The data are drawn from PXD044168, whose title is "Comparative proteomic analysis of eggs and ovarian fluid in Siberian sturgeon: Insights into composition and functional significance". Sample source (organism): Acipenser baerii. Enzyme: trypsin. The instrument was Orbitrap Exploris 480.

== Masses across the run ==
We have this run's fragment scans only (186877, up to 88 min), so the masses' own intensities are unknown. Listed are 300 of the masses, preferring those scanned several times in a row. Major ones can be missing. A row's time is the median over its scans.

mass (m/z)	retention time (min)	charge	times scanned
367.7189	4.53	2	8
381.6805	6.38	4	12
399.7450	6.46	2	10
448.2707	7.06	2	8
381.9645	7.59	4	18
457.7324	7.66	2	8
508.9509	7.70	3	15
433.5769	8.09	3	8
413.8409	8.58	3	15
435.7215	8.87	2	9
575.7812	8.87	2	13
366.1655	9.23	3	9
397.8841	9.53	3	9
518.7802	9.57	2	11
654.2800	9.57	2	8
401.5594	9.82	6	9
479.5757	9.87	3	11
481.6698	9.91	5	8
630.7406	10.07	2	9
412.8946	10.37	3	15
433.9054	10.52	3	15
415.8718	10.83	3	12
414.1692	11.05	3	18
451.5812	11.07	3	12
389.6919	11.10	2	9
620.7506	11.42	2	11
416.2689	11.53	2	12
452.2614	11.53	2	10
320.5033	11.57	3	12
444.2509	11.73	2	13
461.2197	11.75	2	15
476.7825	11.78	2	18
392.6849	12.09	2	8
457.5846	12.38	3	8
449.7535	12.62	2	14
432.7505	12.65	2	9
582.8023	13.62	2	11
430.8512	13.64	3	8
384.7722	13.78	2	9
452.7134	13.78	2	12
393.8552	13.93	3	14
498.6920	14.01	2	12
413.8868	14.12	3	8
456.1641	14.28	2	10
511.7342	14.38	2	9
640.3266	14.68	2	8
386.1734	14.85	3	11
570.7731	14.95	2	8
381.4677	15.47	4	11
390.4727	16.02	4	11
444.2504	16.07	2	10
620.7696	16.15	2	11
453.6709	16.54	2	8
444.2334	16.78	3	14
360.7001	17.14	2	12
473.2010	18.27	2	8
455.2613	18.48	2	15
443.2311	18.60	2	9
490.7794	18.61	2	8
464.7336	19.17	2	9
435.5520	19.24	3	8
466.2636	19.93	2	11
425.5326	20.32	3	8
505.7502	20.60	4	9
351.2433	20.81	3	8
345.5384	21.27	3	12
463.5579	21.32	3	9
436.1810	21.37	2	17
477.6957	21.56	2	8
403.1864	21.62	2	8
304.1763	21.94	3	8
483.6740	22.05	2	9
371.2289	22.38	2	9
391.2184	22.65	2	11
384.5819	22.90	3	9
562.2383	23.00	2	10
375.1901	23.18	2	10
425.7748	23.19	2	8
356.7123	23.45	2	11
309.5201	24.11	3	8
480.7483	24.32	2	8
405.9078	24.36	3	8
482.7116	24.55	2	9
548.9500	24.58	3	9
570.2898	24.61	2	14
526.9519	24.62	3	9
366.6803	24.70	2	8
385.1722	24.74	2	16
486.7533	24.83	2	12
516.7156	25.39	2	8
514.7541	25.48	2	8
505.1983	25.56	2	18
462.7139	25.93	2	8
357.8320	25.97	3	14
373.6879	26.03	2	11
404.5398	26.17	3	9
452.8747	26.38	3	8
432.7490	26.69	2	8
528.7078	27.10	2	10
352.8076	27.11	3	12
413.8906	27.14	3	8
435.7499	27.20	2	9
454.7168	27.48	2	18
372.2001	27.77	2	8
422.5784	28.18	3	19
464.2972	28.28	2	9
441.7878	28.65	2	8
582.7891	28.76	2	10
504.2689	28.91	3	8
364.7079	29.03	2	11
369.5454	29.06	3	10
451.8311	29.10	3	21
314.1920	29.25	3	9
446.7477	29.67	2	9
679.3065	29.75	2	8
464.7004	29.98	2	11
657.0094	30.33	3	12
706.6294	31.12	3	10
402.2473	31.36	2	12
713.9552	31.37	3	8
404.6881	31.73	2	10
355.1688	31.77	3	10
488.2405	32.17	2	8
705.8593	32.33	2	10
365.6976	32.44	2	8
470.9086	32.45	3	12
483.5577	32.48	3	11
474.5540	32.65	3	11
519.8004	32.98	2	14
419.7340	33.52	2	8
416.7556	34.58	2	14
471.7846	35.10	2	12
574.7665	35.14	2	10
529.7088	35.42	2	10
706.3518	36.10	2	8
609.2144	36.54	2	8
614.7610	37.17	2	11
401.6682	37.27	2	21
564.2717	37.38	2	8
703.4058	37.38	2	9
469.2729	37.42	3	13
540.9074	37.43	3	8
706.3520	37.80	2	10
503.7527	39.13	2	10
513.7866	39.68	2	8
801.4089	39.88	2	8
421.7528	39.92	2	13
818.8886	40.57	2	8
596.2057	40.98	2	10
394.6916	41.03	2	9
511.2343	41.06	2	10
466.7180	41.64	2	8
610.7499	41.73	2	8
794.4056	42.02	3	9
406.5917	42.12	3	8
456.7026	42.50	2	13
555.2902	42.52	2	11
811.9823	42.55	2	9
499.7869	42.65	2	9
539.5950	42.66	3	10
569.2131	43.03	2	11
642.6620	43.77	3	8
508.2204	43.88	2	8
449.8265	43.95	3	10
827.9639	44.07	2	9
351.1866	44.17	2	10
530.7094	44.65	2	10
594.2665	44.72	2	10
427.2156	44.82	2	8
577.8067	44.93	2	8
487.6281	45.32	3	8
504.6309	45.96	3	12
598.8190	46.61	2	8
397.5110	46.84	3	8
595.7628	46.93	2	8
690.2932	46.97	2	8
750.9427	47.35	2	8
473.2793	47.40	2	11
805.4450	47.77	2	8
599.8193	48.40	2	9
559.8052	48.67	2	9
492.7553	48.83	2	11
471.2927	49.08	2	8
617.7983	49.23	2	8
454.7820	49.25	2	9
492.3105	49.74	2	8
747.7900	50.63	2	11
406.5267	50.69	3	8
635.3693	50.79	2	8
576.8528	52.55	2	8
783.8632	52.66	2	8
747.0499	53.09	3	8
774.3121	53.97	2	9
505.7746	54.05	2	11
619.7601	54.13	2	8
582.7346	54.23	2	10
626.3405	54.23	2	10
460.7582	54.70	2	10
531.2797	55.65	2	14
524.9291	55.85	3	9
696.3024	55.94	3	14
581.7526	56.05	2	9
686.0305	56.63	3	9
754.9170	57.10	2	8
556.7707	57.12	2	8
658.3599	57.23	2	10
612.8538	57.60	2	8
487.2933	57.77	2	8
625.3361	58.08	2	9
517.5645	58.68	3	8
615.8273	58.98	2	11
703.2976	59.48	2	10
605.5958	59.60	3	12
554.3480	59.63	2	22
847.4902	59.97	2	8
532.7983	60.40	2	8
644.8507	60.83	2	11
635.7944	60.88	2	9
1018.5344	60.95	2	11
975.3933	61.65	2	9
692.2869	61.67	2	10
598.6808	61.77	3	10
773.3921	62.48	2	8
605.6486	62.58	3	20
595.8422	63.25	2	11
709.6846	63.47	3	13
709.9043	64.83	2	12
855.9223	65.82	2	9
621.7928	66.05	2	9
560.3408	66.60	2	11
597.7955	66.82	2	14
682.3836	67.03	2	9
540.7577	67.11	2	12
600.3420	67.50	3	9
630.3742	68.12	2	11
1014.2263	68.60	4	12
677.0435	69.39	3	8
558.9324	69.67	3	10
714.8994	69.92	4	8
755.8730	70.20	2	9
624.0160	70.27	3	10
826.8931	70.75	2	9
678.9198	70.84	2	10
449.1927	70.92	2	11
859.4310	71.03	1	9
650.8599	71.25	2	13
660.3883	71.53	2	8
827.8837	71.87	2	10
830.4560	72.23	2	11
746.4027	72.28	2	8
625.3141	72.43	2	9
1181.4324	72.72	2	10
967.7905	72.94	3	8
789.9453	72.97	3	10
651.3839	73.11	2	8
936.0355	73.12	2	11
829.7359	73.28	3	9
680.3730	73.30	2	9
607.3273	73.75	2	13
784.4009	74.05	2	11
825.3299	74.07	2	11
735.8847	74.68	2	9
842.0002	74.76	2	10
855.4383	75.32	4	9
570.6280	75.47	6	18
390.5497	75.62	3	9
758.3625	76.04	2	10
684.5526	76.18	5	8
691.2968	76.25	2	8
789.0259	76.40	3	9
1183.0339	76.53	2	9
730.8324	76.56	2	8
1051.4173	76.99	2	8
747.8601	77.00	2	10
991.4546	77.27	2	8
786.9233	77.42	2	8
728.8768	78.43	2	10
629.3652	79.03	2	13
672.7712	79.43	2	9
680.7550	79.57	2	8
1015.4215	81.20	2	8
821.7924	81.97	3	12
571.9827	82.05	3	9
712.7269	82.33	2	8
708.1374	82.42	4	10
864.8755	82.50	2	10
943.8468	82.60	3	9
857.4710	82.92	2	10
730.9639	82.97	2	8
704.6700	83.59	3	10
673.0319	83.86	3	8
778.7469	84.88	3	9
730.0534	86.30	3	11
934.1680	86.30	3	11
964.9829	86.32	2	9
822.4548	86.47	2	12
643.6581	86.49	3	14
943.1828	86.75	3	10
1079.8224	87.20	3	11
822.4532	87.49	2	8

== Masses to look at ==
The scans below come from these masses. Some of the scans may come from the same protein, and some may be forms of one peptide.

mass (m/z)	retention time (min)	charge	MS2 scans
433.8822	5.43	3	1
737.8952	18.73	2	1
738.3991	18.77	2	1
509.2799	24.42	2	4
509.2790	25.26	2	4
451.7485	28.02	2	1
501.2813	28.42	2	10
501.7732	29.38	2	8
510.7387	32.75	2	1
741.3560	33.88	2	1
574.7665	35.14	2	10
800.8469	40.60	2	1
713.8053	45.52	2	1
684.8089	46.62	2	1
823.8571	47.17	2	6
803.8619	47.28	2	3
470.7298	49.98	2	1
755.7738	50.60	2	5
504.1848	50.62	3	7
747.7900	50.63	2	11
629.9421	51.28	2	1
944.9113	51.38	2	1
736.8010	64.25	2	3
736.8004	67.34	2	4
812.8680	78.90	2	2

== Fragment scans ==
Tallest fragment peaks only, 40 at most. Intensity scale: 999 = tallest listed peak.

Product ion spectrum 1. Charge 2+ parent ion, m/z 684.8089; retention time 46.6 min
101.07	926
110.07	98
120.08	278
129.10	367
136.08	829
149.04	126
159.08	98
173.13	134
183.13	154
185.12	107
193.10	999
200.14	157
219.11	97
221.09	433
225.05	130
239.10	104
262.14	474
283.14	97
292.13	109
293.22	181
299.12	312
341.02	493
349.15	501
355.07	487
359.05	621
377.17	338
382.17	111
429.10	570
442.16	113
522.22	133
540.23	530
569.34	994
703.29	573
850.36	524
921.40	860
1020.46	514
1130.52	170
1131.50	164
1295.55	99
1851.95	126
Annotation:
m/z 262.14: y2
m/z 377.17: y3
m/z 540.23: y4
m/z 703.29: y5
m/z 850.36: y6
m/z 921.40: y7
m/z 1020.46: y8
m/z 221.09: b2
m/z 349.15: b3
m/z 522.22: y4-18
m/z 1130.52: y9-18
m/z 1131.50: y9-17
m/z 193.10: a2
m/z 219.11: internal AF
m/z 292.13: internal YQ
m/z 382.17: internal AFY
m/z 442.16: internal YYD
m/z 101.07: Imm-Q
m/z 120.08: Imm-F
m/z 136.08: Imm-Y
Peptide call: GYQVAFYYDDK
Assignment confidence: 0.99

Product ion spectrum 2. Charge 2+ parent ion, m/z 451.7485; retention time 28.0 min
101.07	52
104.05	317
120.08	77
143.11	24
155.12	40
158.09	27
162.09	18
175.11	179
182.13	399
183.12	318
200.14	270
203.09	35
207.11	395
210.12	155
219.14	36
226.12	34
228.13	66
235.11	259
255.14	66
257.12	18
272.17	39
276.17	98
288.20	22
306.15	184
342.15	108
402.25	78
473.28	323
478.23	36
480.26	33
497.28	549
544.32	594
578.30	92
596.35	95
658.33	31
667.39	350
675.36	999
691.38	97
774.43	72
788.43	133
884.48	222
Annotation:
m/z 288.20: y2
m/z 402.25: y3
m/z 473.28: y4
m/z 544.32: y5
m/z 675.36: y6
m/z 774.43: y7
m/z 228.13: b2
m/z 158.09: y1-17
m/z 658.33: y6-17
m/z 210.12: b2-18
m/z 101.07: a1
m/z 200.14: a2
m/z 257.12: internal AAN
m/z 104.05: Imm-M
Peptide call: QVMAANLR
Assignment confidence: 0.99

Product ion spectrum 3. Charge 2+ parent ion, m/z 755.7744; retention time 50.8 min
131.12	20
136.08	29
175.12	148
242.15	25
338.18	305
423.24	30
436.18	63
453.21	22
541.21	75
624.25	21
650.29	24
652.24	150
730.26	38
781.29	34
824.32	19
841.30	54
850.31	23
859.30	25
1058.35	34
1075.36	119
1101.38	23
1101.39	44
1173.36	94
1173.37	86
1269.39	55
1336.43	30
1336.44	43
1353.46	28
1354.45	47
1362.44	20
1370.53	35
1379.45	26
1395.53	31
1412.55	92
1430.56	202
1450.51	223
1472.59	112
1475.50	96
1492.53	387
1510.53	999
Annotation:
m/z 175.12: y1
m/z 338.18: y2
m/z 453.21: y3
m/z 730.26: y5
m/z 859.30: y6
m/z 1269.39: y9
m/z 242.15: b2
m/z 652.24: b5
m/z 781.29: b6
m/z 1058.35: b8
m/z 1173.36: b9
m/z 1336.43: b10
m/z 436.18: y3-17
m/z 841.30: y6-18
m/z 1379.45: y10-18
m/z 624.25: a5
m/z 1510.53: p
m/z 136.08: Imm-Y
Peptide call: IQWGEEC[Methylthio]QDYR and a calcium ion in place of two protons (+37.947 Da), position not fixed by the fragments
Assignment confidence: 0.90

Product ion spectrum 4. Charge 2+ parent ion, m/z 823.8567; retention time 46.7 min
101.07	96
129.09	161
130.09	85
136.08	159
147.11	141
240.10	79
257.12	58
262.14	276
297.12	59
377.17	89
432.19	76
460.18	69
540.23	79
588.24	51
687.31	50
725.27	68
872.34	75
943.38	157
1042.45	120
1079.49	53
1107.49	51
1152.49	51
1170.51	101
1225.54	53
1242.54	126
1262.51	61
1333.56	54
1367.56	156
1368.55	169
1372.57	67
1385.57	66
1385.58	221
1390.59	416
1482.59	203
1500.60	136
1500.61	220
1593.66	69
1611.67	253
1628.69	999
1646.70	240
Annotation: nothing assigned
Peptide call: none found

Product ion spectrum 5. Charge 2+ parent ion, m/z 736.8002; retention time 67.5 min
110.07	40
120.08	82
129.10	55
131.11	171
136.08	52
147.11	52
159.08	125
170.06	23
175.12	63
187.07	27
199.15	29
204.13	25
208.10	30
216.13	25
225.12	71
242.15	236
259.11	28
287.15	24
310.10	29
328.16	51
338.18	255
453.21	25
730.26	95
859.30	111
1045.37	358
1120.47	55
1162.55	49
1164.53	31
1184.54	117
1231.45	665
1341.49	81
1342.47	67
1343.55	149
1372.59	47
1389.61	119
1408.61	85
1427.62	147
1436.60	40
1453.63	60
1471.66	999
Relative to scan 3, this peptide measures about 37.95 Da lighter. Recurring here: that scan's b2, y1, y2, y3, y5 and y6. Shifted by that mass: scan 3's y9 to 1231.45.
Annotation:
m/z 175.12: y1
m/z 338.18: y2
m/z 453.21: y3
m/z 730.26: y5
m/z 859.30: y6
m/z 1045.37: y8
m/z 1231.45: y9
m/z 242.15: b2
m/z 1341.49: y10-18
m/z 1342.47: y10-17
m/z 225.12: b2-17
m/z 187.07: internal GE
m/z 136.08: Imm-Y
Peptide call: IQWGEEC[Methylthio]QDYR
Assignment confidence: 0.99

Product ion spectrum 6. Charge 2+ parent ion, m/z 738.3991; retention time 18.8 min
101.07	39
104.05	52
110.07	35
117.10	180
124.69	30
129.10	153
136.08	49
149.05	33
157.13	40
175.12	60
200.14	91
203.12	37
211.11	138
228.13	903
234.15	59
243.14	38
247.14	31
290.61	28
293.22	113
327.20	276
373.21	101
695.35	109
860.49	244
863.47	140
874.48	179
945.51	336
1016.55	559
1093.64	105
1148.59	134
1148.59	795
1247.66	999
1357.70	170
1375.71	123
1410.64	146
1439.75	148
Annotation:
m/z 234.15: y2
m/z 874.48: y7
m/z 945.51: y8
m/z 1016.55: y9
m/z 228.13: b2
m/z 327.20: b3
m/z 129.10: y1-18
m/z 1357.70: y12-17
m/z 211.11: b2-17
m/z 200.14: a2
m/z 101.07: Imm-Q
m/z 104.05: Imm-M
Peptide call: VQVMAANLREQSK picked at isotope +2
Assignment confidence: 0.99

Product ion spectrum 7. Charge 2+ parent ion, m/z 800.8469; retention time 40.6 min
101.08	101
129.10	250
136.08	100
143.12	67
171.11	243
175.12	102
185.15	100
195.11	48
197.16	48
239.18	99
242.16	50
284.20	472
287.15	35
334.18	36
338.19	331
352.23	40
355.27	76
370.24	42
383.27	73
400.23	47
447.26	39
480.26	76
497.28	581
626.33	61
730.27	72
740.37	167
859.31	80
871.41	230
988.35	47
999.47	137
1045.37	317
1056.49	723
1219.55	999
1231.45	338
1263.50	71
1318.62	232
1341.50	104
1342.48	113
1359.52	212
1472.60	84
Against scan 5, the neutral mass is about 128.09 Da heavier. Recurring here: that scan's y1, y2, y5, y6, y8 and y9. Shifted by that mass: scan 5's b2 to 370.24 (b3 here).
Annotation:
m/z 175.12: y1
m/z 338.19: y2
m/z 730.27: y5
m/z 859.31: y6
m/z 988.35: y7
m/z 1045.37: y8
m/z 1231.45: y9
m/z 1359.52: y10
m/z 1472.60: y11
m/z 370.24: b3
m/z 1263.50: b10
m/z 1341.50: y10-18
m/z 1342.48: y10-17
m/z 352.23: b3-18
m/z 136.08: Imm-Y
Peptide call: KIQWGEEC[Methylthio]QDYR
Assignment confidence: 0.99

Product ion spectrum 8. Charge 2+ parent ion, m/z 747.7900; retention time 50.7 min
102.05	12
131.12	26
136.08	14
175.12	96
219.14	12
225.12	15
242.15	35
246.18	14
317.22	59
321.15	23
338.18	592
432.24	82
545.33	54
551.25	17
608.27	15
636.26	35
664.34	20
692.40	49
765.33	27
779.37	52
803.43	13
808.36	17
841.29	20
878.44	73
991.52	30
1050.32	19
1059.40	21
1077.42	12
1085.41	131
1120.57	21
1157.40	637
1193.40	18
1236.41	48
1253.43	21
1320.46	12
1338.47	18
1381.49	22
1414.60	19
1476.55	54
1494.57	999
Relative to scan 5, this peptide measures about 21.98 Da heavier. The peaks in common include scan 5's b2 and y2. Shifted by that mass: scan 5's y9 to 1253.43.
Annotation:
m/z 338.18: y2
m/z 1253.43: y9
m/z 1381.49: y10
m/z 242.15: b2
m/z 1157.40: b9
m/z 1320.46: b10
m/z 321.15: y2-17
m/z 841.29: y6-18
m/z 1050.32: y8-17
m/z 1236.41: y9-17
m/z 1494.57: p
m/z 102.05: Imm-E
m/z 136.08: Imm-Y
Peptide call: IQWGEEC[Methylthio]QDYR and a sodium ion in place of a proton (+21.982 Da), position not fixed by the fragments
Assignment confidence: 0.90

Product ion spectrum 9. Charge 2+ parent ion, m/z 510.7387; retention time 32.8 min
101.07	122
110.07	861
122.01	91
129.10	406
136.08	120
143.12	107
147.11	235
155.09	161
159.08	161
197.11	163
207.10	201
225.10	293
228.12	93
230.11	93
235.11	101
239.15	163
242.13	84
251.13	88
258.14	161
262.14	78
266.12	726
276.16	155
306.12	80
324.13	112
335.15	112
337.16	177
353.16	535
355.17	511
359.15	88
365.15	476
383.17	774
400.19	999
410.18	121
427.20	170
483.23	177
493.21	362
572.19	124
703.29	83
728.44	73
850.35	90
Against scan 1, this peptide measures about 348.14 Da lighter. Recurring here: that scan's y2, y5 and y6.
Annotation:
m/z 147.11: y1
m/z 262.14: y2
m/z 703.29: y5
m/z 850.35: y6
m/z 359.15: y3-18
m/z 143.12: a2
m/z 136.08: Imm-Y
Peptide call: VAFYYDDK
Assignment confidence: 0.60

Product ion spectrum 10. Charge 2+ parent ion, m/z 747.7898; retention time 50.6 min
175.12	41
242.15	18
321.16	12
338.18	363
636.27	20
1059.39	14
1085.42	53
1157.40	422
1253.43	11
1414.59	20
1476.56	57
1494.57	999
Annotation:
m/z 175.12: y1
m/z 338.18: y2
m/z 1253.43: y9
m/z 242.15: b2
m/z 1157.40: b9
m/z 321.16: y2-17
m/z 1494.57: p
Peptide call: IQWGEEC[Methylthio]QDYR with a sodium ion in place of a proton (+21.982 Da); the site is not settled
Assignment confidence: 0.40

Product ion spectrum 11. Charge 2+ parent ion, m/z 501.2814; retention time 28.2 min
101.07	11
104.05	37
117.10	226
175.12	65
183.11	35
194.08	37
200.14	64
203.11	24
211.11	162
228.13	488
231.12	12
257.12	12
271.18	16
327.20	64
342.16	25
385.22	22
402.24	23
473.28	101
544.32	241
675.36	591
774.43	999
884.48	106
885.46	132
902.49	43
Compared with scan 2, the neutral mass is about 99.07 Da heavier. The peaks in common include scan 2's y3, y4, y5, y6 and y7. Moved by the same mass: scan 2's b2 to 327.20 (b3 here).
Annotation:
m/z 175.12: y1
m/z 402.24: y3
m/z 473.28: y4
m/z 544.32: y5
m/z 675.36: y6
m/z 774.43: y7
m/z 902.49: y8
m/z 228.13: b2
m/z 327.20: b3
m/z 271.18: y2-17
m/z 385.22: y3-17
m/z 885.46: y8-17
m/z 211.11: b2-17
m/z 200.14: a2
m/z 231.12: internal VM
m/z 257.12: internal AAN
m/z 101.07: Imm-Q
m/z 104.05: Imm-M
Peptide call: VQVMAANLR
Assignment confidence: 0.99

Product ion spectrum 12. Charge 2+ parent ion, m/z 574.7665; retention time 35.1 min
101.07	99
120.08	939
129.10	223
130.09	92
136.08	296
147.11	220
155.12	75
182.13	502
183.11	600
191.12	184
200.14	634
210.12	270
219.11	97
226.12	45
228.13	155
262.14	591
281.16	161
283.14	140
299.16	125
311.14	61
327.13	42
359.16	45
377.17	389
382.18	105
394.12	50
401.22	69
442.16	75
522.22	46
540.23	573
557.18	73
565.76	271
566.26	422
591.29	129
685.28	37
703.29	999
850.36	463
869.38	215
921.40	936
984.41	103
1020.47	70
Compared with scan 1, this peptide measures about 220.08 Da lighter. Recurring here: that scan's y2, y3, y4, y5, y6, y7 and y8.
Annotation:
m/z 147.11: y1
m/z 262.14: y2
m/z 377.17: y3
m/z 540.23: y4
m/z 703.29: y5
m/z 850.36: y6
m/z 921.40: y7
m/z 1020.47: y8
m/z 228.13: b2
m/z 130.09: y1-17
m/z 359.16: y3-18
m/z 522.22: y4-18
m/z 685.28: y5-18
m/z 210.12: b2-18
m/z 281.16: b3-18
m/z 591.29: b5-18
m/z 869.38: b7-18
m/z 984.41: b8-18
m/z 200.14: a2
m/z 565.76: p-18^2+
m/z 191.12: internal AF-28
m/z 219.11: internal AF
m/z 283.14: internal FY-28
m/z 311.14: internal FY
m/z 327.13: internal YY
m/z 382.18: internal AFY
m/z 394.12: internal YDD
m/z 442.16: internal YYD
m/z 120.08: Imm-F
m/z 136.08: Imm-Y
Peptide call: QVAFYYDDK
Assignment confidence: 0.99

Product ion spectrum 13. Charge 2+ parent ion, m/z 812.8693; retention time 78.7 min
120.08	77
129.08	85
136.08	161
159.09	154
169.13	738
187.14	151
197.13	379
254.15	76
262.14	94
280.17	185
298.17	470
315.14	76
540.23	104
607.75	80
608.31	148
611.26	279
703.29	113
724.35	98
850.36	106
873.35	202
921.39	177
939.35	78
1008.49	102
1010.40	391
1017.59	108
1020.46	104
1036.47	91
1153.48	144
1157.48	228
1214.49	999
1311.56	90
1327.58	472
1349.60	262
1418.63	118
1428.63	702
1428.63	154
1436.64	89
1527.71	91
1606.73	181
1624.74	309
Compared with scan 1, this peptide measures about 256.12 Da heavier. The peaks in common include scan 1's y2, y4, y5, y6, y7 and y8.
Annotation:
m/z 262.14: y2
m/z 540.23: y4
m/z 703.29: y5
m/z 850.36: y6
m/z 921.39: y7
m/z 1020.46: y8
m/z 1311.56: y10
m/z 120.08: Imm-F
m/z 136.08: Imm-Y
Peptide call: QQGYQVAFYYDDK
Assignment confidence: 0.90

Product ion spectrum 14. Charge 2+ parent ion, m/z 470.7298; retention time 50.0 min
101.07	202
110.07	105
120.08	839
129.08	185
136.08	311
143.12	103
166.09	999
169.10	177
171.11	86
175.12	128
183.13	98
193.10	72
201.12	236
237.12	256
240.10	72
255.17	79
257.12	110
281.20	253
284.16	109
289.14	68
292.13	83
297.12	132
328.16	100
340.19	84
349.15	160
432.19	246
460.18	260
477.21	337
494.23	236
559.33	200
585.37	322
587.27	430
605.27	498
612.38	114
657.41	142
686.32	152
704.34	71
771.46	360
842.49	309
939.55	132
Annotation:
m/z 166.09: y1
m/z 237.12: y2
m/z 257.12: b2
m/z 477.21: b4
m/z 605.27: b5
m/z 704.34: b6
m/z 240.10: b2-17
m/z 297.12: b3-17
m/z 460.18: b4-17
m/z 686.32: b6-18
m/z 101.07: a1
m/z 143.12: internal VA-28
m/z 171.11: internal VA
m/z 292.13: internal YQ
m/z 349.15: internal QGY
m/z 120.08: Imm-F
m/z 136.08: Imm-Y
Peptide call: QQGYQVAF
Assignment confidence: 0.99

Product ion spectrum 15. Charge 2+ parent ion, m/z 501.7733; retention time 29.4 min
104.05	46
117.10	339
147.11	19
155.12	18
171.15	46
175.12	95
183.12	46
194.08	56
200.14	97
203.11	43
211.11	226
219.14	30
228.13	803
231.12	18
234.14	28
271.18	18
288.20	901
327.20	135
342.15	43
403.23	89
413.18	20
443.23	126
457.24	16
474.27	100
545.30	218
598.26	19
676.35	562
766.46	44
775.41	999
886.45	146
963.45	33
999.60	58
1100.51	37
Relative to scan 11, the neutral mass is about 0.98 Da heavier. Recurring here: scan 11's b2 and b3. Shifted by that mass: that scan's y3 to 403.23, y4 to 474.27, y5 to 545.30, y6 to 676.35, y7 to 775.41.
Annotation:
m/z 288.20: y2
m/z 403.23: y3
m/z 474.27: y4
m/z 545.30: y5
m/z 676.35: y6
m/z 775.41: y7
m/z 228.13: b2
m/z 327.20: b3
m/z 271.18: y2-17
m/z 457.24: y4-17
m/z 886.45: y8-17
m/z 211.11: b2-17
m/z 200.14: a2
m/z 231.12: internal VM
m/z 104.05: Imm-M
Peptide call: VQVMAAN[Deamidated]LR
Assignment confidence: 0.99

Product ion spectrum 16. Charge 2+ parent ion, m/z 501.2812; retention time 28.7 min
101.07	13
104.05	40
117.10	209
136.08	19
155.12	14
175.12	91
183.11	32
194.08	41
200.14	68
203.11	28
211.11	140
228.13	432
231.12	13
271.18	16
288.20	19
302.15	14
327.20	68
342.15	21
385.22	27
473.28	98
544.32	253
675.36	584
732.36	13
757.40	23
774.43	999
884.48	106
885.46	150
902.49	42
Same precursor as scan 11. The peaks in common include that scan's b2, b3, y1, y4, y5, y6, y7 and y8.
Annotation:
m/z 175.12: y1
m/z 288.20: y2
m/z 473.28: y4
m/z 544.32: y5
m/z 675.36: y6
m/z 774.43: y7
m/z 902.49: y8
m/z 228.13: b2
m/z 327.20: b3
m/z 271.18: y2-17
m/z 385.22: y3-17
m/z 757.40: y7-17
m/z 885.46: y8-17
m/z 211.11: b2-17
m/z 200.14: a2
m/z 231.12: internal VM
m/z 302.15: internal VMA
m/z 101.07: Imm-Q
m/z 104.05: Imm-M
Peptide call: VQVMAANLR
Assignment confidence: 0.99

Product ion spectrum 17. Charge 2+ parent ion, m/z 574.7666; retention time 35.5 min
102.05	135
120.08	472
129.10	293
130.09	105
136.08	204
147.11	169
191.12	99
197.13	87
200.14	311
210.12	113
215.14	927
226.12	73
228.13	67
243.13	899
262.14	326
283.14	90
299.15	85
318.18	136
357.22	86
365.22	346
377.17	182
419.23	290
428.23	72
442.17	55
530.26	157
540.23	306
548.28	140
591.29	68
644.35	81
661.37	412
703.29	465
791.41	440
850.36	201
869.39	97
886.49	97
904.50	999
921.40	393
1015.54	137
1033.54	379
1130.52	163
The same precursor as scan 12 and at about the same time. The peaks in common include that scan's b2, y1, y2, y3, y4, y5, y6 and y7.
Annotation:
m/z 147.11: y1
m/z 262.14: y2
m/z 377.17: y3
m/z 540.23: y4
m/z 703.29: y5
m/z 850.36: y6
m/z 921.40: y7
m/z 228.13: b2
m/z 210.12: b2-18
m/z 428.23: b4-18
m/z 591.29: b5-18
m/z 200.14: a2
m/z 120.08: Imm-F
m/z 136.08: Imm-Y
Peptide call: QVAFYYDDK
Assignment confidence: 0.99

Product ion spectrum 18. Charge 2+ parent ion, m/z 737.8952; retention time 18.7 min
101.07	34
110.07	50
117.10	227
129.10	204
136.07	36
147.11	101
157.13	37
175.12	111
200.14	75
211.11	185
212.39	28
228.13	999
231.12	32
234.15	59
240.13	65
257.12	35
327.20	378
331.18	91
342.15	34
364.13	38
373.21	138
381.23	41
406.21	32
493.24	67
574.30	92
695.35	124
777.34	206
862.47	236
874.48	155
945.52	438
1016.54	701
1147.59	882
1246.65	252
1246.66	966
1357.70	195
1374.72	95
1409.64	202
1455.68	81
Annotation:
m/z 147.11: y1
m/z 234.15: y2
m/z 874.48: y7
m/z 945.52: y8
m/z 1016.54: y9
m/z 1147.59: y10
m/z 574.30: y10^2+
m/z 1246.66: y11
m/z 1374.72: y12
m/z 228.13: b2
m/z 327.20: b3
m/z 129.10: y1-18
m/z 1357.70: y12-17
m/z 211.11: b2-17
m/z 200.14: a2
m/z 231.12: internal VM
m/z 257.12: internal AAN
m/z 101.07: Imm-Q
Peptide call: VQVMAANLREQSK picked at isotope +1
Assignment confidence: 0.99

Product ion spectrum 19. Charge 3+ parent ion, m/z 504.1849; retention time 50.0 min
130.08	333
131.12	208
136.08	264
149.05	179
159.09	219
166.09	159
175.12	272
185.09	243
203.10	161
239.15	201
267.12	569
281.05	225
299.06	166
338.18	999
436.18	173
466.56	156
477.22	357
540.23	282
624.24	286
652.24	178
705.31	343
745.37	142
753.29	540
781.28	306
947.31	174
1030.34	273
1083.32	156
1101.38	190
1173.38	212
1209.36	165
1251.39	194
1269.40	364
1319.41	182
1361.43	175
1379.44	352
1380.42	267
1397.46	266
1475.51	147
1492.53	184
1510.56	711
Same neutral mass as scan 3, at another charge. A modification may sit on another residue here, which would move the fragments between the two sites. Shared peaks include that scan's b6, y1, y2 and y9.
Annotation:
m/z 175.12: y1
m/z 338.18: y2
m/z 1083.32: y8
m/z 1269.40: y9
m/z 1397.46: y10
m/z 781.28: b6
m/z 436.18: y3-17
m/z 1251.39: y9-18
m/z 1379.44: y10-18
m/z 1380.42: y10-17
m/z 1319.41: b10-17
m/z 753.29: a6
m/z 136.08: Imm-Y
Peptide call: IQWGEEC[Methylthio]QDYR, carrying a calcium ion in place of two protons (+37.947 Da) at an undetermined site
Assignment confidence: 0.90

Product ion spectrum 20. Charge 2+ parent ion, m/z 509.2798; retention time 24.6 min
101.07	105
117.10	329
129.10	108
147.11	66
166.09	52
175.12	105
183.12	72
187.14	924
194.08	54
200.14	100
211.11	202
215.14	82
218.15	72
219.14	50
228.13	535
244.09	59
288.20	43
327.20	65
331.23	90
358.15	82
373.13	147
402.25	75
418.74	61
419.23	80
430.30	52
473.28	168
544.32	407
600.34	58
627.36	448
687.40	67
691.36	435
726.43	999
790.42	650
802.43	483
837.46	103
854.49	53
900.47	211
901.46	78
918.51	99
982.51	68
Relative to scan 11, the neutral mass is about 16.00 Da heavier. The peaks in common include that scan's b2, b3, y1, y3 and y5. Moved by the same mass: scan 11's y6 to 691.36, y7 to 790.42.
Annotation:
m/z 175.12: y1
m/z 288.20: y2
m/z 402.25: y3
m/z 544.32: y5
m/z 691.36: y6
m/z 790.42: y7
m/z 228.13: b2
m/z 327.20: b3
m/z 627.36: y6-64
m/z 726.43: y7-64
m/z 854.49: y8-64
m/z 901.46: y8-17
m/z 211.11: b2-17
m/z 200.14: a2
m/z 101.07: Imm-Q
Peptide call: VQVM[Oxidation]AANLR
Assignment confidence: 0.99

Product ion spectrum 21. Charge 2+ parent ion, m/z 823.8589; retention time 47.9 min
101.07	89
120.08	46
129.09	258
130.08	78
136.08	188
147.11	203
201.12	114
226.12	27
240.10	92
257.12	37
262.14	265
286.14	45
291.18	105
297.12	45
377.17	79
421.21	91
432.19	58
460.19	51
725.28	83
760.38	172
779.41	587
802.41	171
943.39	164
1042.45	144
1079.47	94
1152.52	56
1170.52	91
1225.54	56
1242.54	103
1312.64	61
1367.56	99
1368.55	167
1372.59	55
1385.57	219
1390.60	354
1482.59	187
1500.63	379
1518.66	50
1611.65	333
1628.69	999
Relative to scan 13, the neutral mass is about 21.98 Da heavier. Recurring here: scan 13's y2. Shifted by that mass: that scan's y5 to 725.28, y7 to 943.39, y8 to 1042.45.
Annotation:
m/z 147.11: y1
m/z 262.14: y2
m/z 725.28: y5
m/z 943.39: y7
m/z 1042.45: y8
m/z 1170.52: y9
m/z 1390.60: y11
m/z 1518.66: y12
m/z 257.12: b2
m/z 1385.57: b11
m/z 1500.63: b12
m/z 1152.52: y9-18
m/z 1372.59: y11-18
m/z 240.10: b2-17
m/z 297.12: b3-17
m/z 460.19: b4-17
m/z 1367.56: b11-18
m/z 1368.55: b11-17
m/z 1482.59: b12-18
m/z 101.07: a1
m/z 120.08: Imm-F
m/z 136.08: Imm-Y
Peptide call: QQGYQVAFYYDDK with a sodium ion in place of a proton (+21.982 Da) (unlocalised)
Assignment confidence: 0.90

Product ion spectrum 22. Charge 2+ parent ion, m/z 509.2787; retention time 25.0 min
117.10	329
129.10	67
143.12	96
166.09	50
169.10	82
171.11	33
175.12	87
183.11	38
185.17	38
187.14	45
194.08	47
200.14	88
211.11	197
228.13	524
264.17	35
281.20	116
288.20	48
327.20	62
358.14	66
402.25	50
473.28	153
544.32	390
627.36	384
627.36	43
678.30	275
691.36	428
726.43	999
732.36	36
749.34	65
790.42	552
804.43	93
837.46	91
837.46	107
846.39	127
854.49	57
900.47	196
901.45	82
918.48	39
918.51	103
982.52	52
The same precursor as scan 20 and at about the same time. Shared peaks include that scan's b2, b3, y1, y2, y3, y5, y6 and y7.
Annotation:
m/z 175.12: y1
m/z 288.20: y2
m/z 402.25: y3
m/z 473.28: y4
m/z 544.32: y5
m/z 691.36: y6
m/z 790.42: y7
m/z 918.48: y8
m/z 228.13: b2
m/z 327.20: b3
m/z 627.36: y6-64
m/z 726.43: y7-64
m/z 854.49: y8-64
m/z 901.45: y8-17
m/z 211.11: b2-17
m/z 200.14: a2
Peptide call: VQVM[Oxidation]AANLR
Assignment confidence: 0.99

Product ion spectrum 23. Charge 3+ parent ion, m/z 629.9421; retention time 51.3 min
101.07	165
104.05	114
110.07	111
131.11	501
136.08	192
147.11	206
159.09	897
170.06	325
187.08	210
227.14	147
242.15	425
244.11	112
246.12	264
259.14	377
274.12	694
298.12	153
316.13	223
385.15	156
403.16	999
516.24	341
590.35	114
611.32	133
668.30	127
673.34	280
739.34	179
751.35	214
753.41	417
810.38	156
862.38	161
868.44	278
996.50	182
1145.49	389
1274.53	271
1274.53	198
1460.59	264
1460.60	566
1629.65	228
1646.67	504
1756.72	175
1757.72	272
Compared with scan 5, the neutral mass is about 415.22 Da heavier. Recurring here: scan 5's b2. Moved by the same mass: that scan's y1 to 590.35 (y5 here), y2 to 753.41 (y6 here), y3 to 868.44 (y7 here), y5 to 1145.49 (y9 here), y6 to 1274.53 (y10 here).
Annotation:
m/z 147.11: y1
m/z 590.35: y5
m/z 753.41: y6
m/z 868.44: y7
m/z 996.50: y8
m/z 1145.49: y9
m/z 1274.53: y10
m/z 1460.60: y12
m/z 1646.67: y13
m/z 242.15: b2
m/z 1629.65: y13-17
m/z 1756.72: y14-18
m/z 1757.72: y14-17
m/z 104.05: Imm-M
m/z 136.08: Imm-Y
m/z 159.09: Imm-W
Peptide call: IQWGEEC[Methylthio]QDYRVGMK
Assignment confidence: 0.99

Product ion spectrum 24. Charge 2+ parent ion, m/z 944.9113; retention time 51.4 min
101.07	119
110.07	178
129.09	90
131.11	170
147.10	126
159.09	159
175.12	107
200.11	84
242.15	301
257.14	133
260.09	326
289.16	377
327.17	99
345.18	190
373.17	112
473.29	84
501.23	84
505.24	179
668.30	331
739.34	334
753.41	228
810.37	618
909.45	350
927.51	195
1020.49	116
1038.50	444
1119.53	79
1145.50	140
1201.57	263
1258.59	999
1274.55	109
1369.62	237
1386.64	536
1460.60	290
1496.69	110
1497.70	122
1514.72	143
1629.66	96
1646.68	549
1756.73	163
Annotation:
m/z 753.41: y6
m/z 1145.50: y9
m/z 1274.55: y10
m/z 1460.60: y12
m/z 1646.68: y13
m/z 242.15: b2
m/z 1629.66: y13-17
m/z 1756.73: y14-18
m/z 101.07: Imm-Q
m/z 159.09: Imm-W
Peptide call: IQWGEEC[Methylthio]QDYRVGMK picked at isotope +1
Assignment confidence: 0.85

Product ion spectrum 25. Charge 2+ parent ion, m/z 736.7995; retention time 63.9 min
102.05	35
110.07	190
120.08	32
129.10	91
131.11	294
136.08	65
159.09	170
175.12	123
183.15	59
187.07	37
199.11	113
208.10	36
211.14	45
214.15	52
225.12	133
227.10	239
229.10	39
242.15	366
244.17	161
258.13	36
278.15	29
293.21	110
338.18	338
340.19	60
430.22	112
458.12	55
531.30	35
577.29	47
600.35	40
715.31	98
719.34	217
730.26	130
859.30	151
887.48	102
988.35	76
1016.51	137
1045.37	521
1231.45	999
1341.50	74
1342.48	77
The same precursor as scan 5, but 4 min earlier. Recurring here: that scan's b2, y1, y2, y5, y6, y8 and y9.
Annotation:
m/z 175.12: y1
m/z 338.18: y2
m/z 730.26: y5
m/z 859.30: y6
m/z 988.35: y7
m/z 1045.37: y8
m/z 1231.45: y9
m/z 242.15: b2
m/z 1341.50: y10-18
m/z 1342.48: y10-17
m/z 225.12: b2-17
m/z 214.15: a2
m/z 187.07: internal GE
m/z 102.05: Imm-E
m/z 136.08: Imm-Y
m/z 159.09: Imm-W
Peptide call: IQWGEEC[Methylthio]QDYR
Assignment confidence: 0.99

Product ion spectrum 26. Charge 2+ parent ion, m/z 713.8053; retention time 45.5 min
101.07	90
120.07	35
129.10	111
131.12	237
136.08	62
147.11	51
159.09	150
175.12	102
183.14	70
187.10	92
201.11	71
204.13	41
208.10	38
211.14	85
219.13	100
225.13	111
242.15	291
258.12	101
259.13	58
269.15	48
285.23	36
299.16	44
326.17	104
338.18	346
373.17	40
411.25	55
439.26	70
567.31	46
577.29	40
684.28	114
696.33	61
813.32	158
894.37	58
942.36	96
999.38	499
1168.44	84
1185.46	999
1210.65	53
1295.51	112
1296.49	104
Against scan 25, this peptide measures about 45.99 Da lighter. The peaks in common include that scan's b2 and y2. Moved by the same mass: scan 25's y5 to 684.28, y6 to 813.32, y7 to 942.36, y8 to 999.38, y9 to 1185.46.
Annotation:
m/z 338.18: y2
m/z 684.28: y5
m/z 813.32: y6
m/z 942.36: y7
m/z 999.38: y8
m/z 1185.46: y9
m/z 242.15: b2
m/z 1168.44: y9-17
m/z 1295.51: y10-18
m/z 1296.49: y10-17
m/z 225.13: b2-17
m/z 101.07: Imm-Q
m/z 136.08: Imm-Y
m/z 159.09: Imm-W
Peptide call: IQWGEECQDYR
Assignment confidence: 0.99

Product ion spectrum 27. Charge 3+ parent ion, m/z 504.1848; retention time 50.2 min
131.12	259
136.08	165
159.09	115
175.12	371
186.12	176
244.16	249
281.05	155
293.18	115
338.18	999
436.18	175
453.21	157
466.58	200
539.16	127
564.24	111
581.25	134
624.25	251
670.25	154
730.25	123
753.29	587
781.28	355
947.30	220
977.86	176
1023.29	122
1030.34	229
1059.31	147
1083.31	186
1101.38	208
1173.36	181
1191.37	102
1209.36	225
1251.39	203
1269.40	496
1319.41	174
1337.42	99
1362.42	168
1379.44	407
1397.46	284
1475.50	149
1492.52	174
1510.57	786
The same precursor as scan 19 and at about the same time. The peaks in common include that scan's b6, y1, y2, y8, y9 and y10.
Annotation:
m/z 175.12: y1
m/z 338.18: y2
m/z 453.21: y3
m/z 1083.31: y8
m/z 1269.40: y9
m/z 1397.46: y10
m/z 781.28: b6
m/z 1173.36: b9
m/z 436.18: y3-17
m/z 564.24: y4-17
m/z 1251.39: y9-18
m/z 1379.44: y10-18
m/z 1319.41: b10-17
m/z 753.29: a6
m/z 136.08: Imm-Y
m/z 159.09: Imm-W
Peptide call: IQWGEEC[Methylthio]QDYR with a calcium ion in place of two protons (+37.947 Da); the site is not settled
Assignment confidence: 0.90

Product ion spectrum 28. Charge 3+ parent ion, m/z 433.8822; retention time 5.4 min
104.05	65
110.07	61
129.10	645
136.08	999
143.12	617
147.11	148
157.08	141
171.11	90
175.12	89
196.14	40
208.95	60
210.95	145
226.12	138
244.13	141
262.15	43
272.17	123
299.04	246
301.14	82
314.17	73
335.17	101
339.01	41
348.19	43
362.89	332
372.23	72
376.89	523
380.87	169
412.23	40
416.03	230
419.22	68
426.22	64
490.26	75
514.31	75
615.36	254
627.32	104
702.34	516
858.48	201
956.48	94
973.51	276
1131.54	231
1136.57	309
Annotation:
m/z 175.12: y1
m/z 272.17: y2
m/z 514.31: y4
m/z 615.36: y5
m/z 372.23: y6^2+
m/z 858.48: y7
m/z 973.51: y8
m/z 1136.57: y9
m/z 956.48: y8-17
m/z 136.08: Imm-Y
Peptide call: YYDDKTNKPR
Assignment confidence: 0.99

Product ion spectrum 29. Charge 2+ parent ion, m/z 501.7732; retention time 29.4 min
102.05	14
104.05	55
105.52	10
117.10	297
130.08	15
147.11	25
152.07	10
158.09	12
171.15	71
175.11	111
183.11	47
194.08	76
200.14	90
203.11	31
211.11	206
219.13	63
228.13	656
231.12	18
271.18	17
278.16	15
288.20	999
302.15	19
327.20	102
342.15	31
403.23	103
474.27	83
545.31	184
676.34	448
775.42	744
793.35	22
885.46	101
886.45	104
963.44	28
The same precursor as scan 15 and at about the same time. The peaks in common include that scan's b2, b3, y2, y3, y4, y5, y6 and y7.
Annotation:
m/z 288.20: y2
m/z 403.23: y3
m/z 474.27: y4
m/z 545.31: y5
m/z 676.34: y6
m/z 775.42: y7
m/z 228.13: b2
m/z 327.20: b3
m/z 158.09: y1-17
m/z 271.18: y2-17
m/z 886.45: y8-17
m/z 211.11: b2-17
m/z 200.14: a2
m/z 231.12: internal VM
m/z 302.15: internal VMA
m/z 104.05: Imm-M
Peptide call: VQVMAAN[Deamidated]LR
Assignment confidence: 0.99

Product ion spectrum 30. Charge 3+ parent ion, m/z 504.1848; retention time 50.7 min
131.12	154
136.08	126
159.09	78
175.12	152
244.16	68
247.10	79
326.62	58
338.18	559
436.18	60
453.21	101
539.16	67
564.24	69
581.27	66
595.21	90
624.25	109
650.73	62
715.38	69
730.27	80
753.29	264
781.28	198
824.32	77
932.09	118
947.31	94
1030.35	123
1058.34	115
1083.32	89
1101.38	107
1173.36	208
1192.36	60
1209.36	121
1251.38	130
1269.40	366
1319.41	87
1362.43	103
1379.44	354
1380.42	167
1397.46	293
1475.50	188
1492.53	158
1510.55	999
Same precursor as scan 27 and at about the same time. A modification may sit on another residue here, which would move the fragments between the two sites. The peaks in common include that scan's b6, b9, y1, y2, y3, y8, y9 and y10.
Annotation:
m/z 175.12: y1
m/z 338.18: y2
m/z 453.21: y3
m/z 581.27: y4
m/z 730.27: y5
m/z 1083.32: y8
m/z 1269.40: y9
m/z 1397.46: y10
m/z 781.28: b6
m/z 1058.34: b8
m/z 1173.36: b9
m/z 436.18: y3-17
m/z 564.24: y4-17
m/z 1251.38: y9-18
m/z 1379.44: y10-18
m/z 1380.42: y10-17
m/z 753.29: a6
m/z 1030.35: a8
m/z 539.16: internal QWGE[Cation:Ca]
m/z 136.08: Imm-Y
m/z 159.09: Imm-W
Peptide call: IQWGEEC[Methylthio]QDYR with a calcium ion in place of two protons (+37.947 Da) (unlocalised)
Assignment confidence: 0.90

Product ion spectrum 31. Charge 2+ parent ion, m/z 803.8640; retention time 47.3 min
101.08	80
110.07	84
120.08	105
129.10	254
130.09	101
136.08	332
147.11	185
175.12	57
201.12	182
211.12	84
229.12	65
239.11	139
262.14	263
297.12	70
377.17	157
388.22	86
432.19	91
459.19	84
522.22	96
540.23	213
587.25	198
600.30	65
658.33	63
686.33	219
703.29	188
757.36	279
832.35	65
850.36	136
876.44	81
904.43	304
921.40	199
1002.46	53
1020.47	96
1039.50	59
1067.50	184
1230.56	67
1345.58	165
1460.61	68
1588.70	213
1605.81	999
Annotation: nothing assigned
Peptide call: no peptide assigned

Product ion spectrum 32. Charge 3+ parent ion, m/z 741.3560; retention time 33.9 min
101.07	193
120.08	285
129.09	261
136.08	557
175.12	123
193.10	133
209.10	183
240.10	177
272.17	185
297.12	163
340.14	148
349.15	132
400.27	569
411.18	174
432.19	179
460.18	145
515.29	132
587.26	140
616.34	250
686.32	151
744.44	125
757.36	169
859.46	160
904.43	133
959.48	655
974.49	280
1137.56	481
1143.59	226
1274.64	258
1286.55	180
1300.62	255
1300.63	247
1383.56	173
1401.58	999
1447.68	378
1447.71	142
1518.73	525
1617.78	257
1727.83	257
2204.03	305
Against scan 13, the neutral mass is about 597.32 Da heavier. Moved by the same mass: that scan's y2 to 859.46 (y7 here), y4 to 1137.56 (y9 here), y5 to 1300.62 (y10 here), y6 to 1447.68 (y11 here), y7 to 1518.73 (y12 here).
Annotation:
m/z 175.12: y1
m/z 272.17: y2
m/z 400.27: y3
m/z 515.29: y4
m/z 616.34: y5
m/z 744.44: y6
m/z 859.46: y7
m/z 974.49: y8
m/z 1137.56: y9
m/z 1300.62: y10
m/z 1447.68: y11
m/z 1518.73: y12
m/z 1617.78: y13
m/z 1727.83: y14-18
m/z 240.10: b2-17
m/z 297.12: b3-17
m/z 460.18: b4-17
m/z 587.26: b5-18
m/z 686.32: b6-18
m/z 757.36: b7-18
m/z 904.43: b8-18
m/z 101.07: a1
m/z 349.15: internal QGY
m/z 120.08: Imm-F
m/z 136.08: Imm-Y
Peptide call: QQGYQVAFYYDDKTN[Deamidated]KPR
Assignment confidence: 0.98

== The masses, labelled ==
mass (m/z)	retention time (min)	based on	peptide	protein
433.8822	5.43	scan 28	YYDDKTNKPR	Vitellogenin-like (A0AAD8G1Q3)
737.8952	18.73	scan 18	VQVMAANLREQSK picked at isotope +1	Vitellogenin-like (A0AAD8G1Q3)
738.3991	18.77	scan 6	VQVMAANLREQSK picked at isotope +2	Vitellogenin-like (A0AAD8G1Q3)
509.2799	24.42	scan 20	VQVM[Oxidation]AANLR	Vitellogenin-like (A0AAD8G1Q3)
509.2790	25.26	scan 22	VQVM[Oxidation]AANLR	Vitellogenin-like (A0AAD8G1Q3)
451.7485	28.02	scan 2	QVMAANLR	Vitellogenin-like (A0AAD8G1Q3)
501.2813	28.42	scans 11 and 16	VQVMAANLR	Vitellogenin-like (A0AAD8G1Q3)
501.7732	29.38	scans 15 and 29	VQVMAAN[Deamidated]LR	Vitellogenin-like (A0AAD8G1Q3)
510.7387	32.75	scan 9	VAFYYDDK (uncertain)	Vitellogenin-like (A0AAD8G1Q3), if the peptide is right
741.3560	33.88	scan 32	QQGYQVAFYYDDKTN[Deamidated]KPR	Vitellogenin-like (A0AAD8G1Q3)
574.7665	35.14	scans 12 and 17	QVAFYYDDK	Vitellogenin-like (A0AAD8G1Q3)
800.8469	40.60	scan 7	KIQWGEEC[Methylthio]QDYR	Vitellogenin-like (A0AAD8G1Q3)
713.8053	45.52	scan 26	IQWGEECQDYR	Vitellogenin-like (A0AAD8G1Q3)
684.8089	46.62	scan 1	GYQVAFYYDDK	Vitellogenin-like (A0AAD8G1Q3)
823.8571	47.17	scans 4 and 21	QQGYQVAFYYDDK plus a sodium ion in place of a proton (+21.982 Da), site not determined	Vitellogenin-like (A0AAD8G1Q3)
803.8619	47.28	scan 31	unknown	-
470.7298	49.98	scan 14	QQGYQVAF	Vitellogenin-like (A0AAD8G1Q3)
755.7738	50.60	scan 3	IQWGEEC[Methylthio]QDYR with a calcium ion in place of two protons (+37.947 Da) (unlocalised)	Vitellogenin-like (A0AAD8G1Q3)
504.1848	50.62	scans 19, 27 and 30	IQWGEEC[Methylthio]QDYR and a calcium ion in place of two protons (+37.947 Da), position not fixed by the fragments	Vitellogenin-like (A0AAD8G1Q3)
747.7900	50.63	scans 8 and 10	IQWGEEC[Methylthio]QDYR, carrying a sodium ion in place of a proton (+21.982 Da) at an undetermined site	Vitellogenin-like (A0AAD8G1Q3)
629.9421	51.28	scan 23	IQWGEEC[Methylthio]QDYRVGMK	Vitellogenin-like (A0AAD8G1Q3)
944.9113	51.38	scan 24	IQWGEEC[Methylthio]QDYRVGMK picked at isotope +1	Vitellogenin-like (A0AAD8G1Q3)
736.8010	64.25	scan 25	IQWGEEC[Methylthio]QDYR	Vitellogenin-like (A0AAD8G1Q3)
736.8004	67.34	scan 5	IQWGEEC[Methylthio]QDYR	Vitellogenin-like (A0AAD8G1Q3)
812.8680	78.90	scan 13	QQGYQVAFYYDDK	Vitellogenin-like (A0AAD8G1Q3)

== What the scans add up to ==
- Scans 1, 2, 3, 5, 6, 7, 8, 11, 12, 13, 14, 15, 16, 17, 18, 19, 20, 21, 22, 23, 24, 25, 26, 27, 28, 29, 30 and 32: 12 peptides of Vitellogenin-like (AOXY_G13922, A0AAD8G1Q3, Acipenser oxyrinchus). These scans cover residues 1303-1333 and 1351-1366 of its 1749 residues. Scans 9 and 10 may belong here too.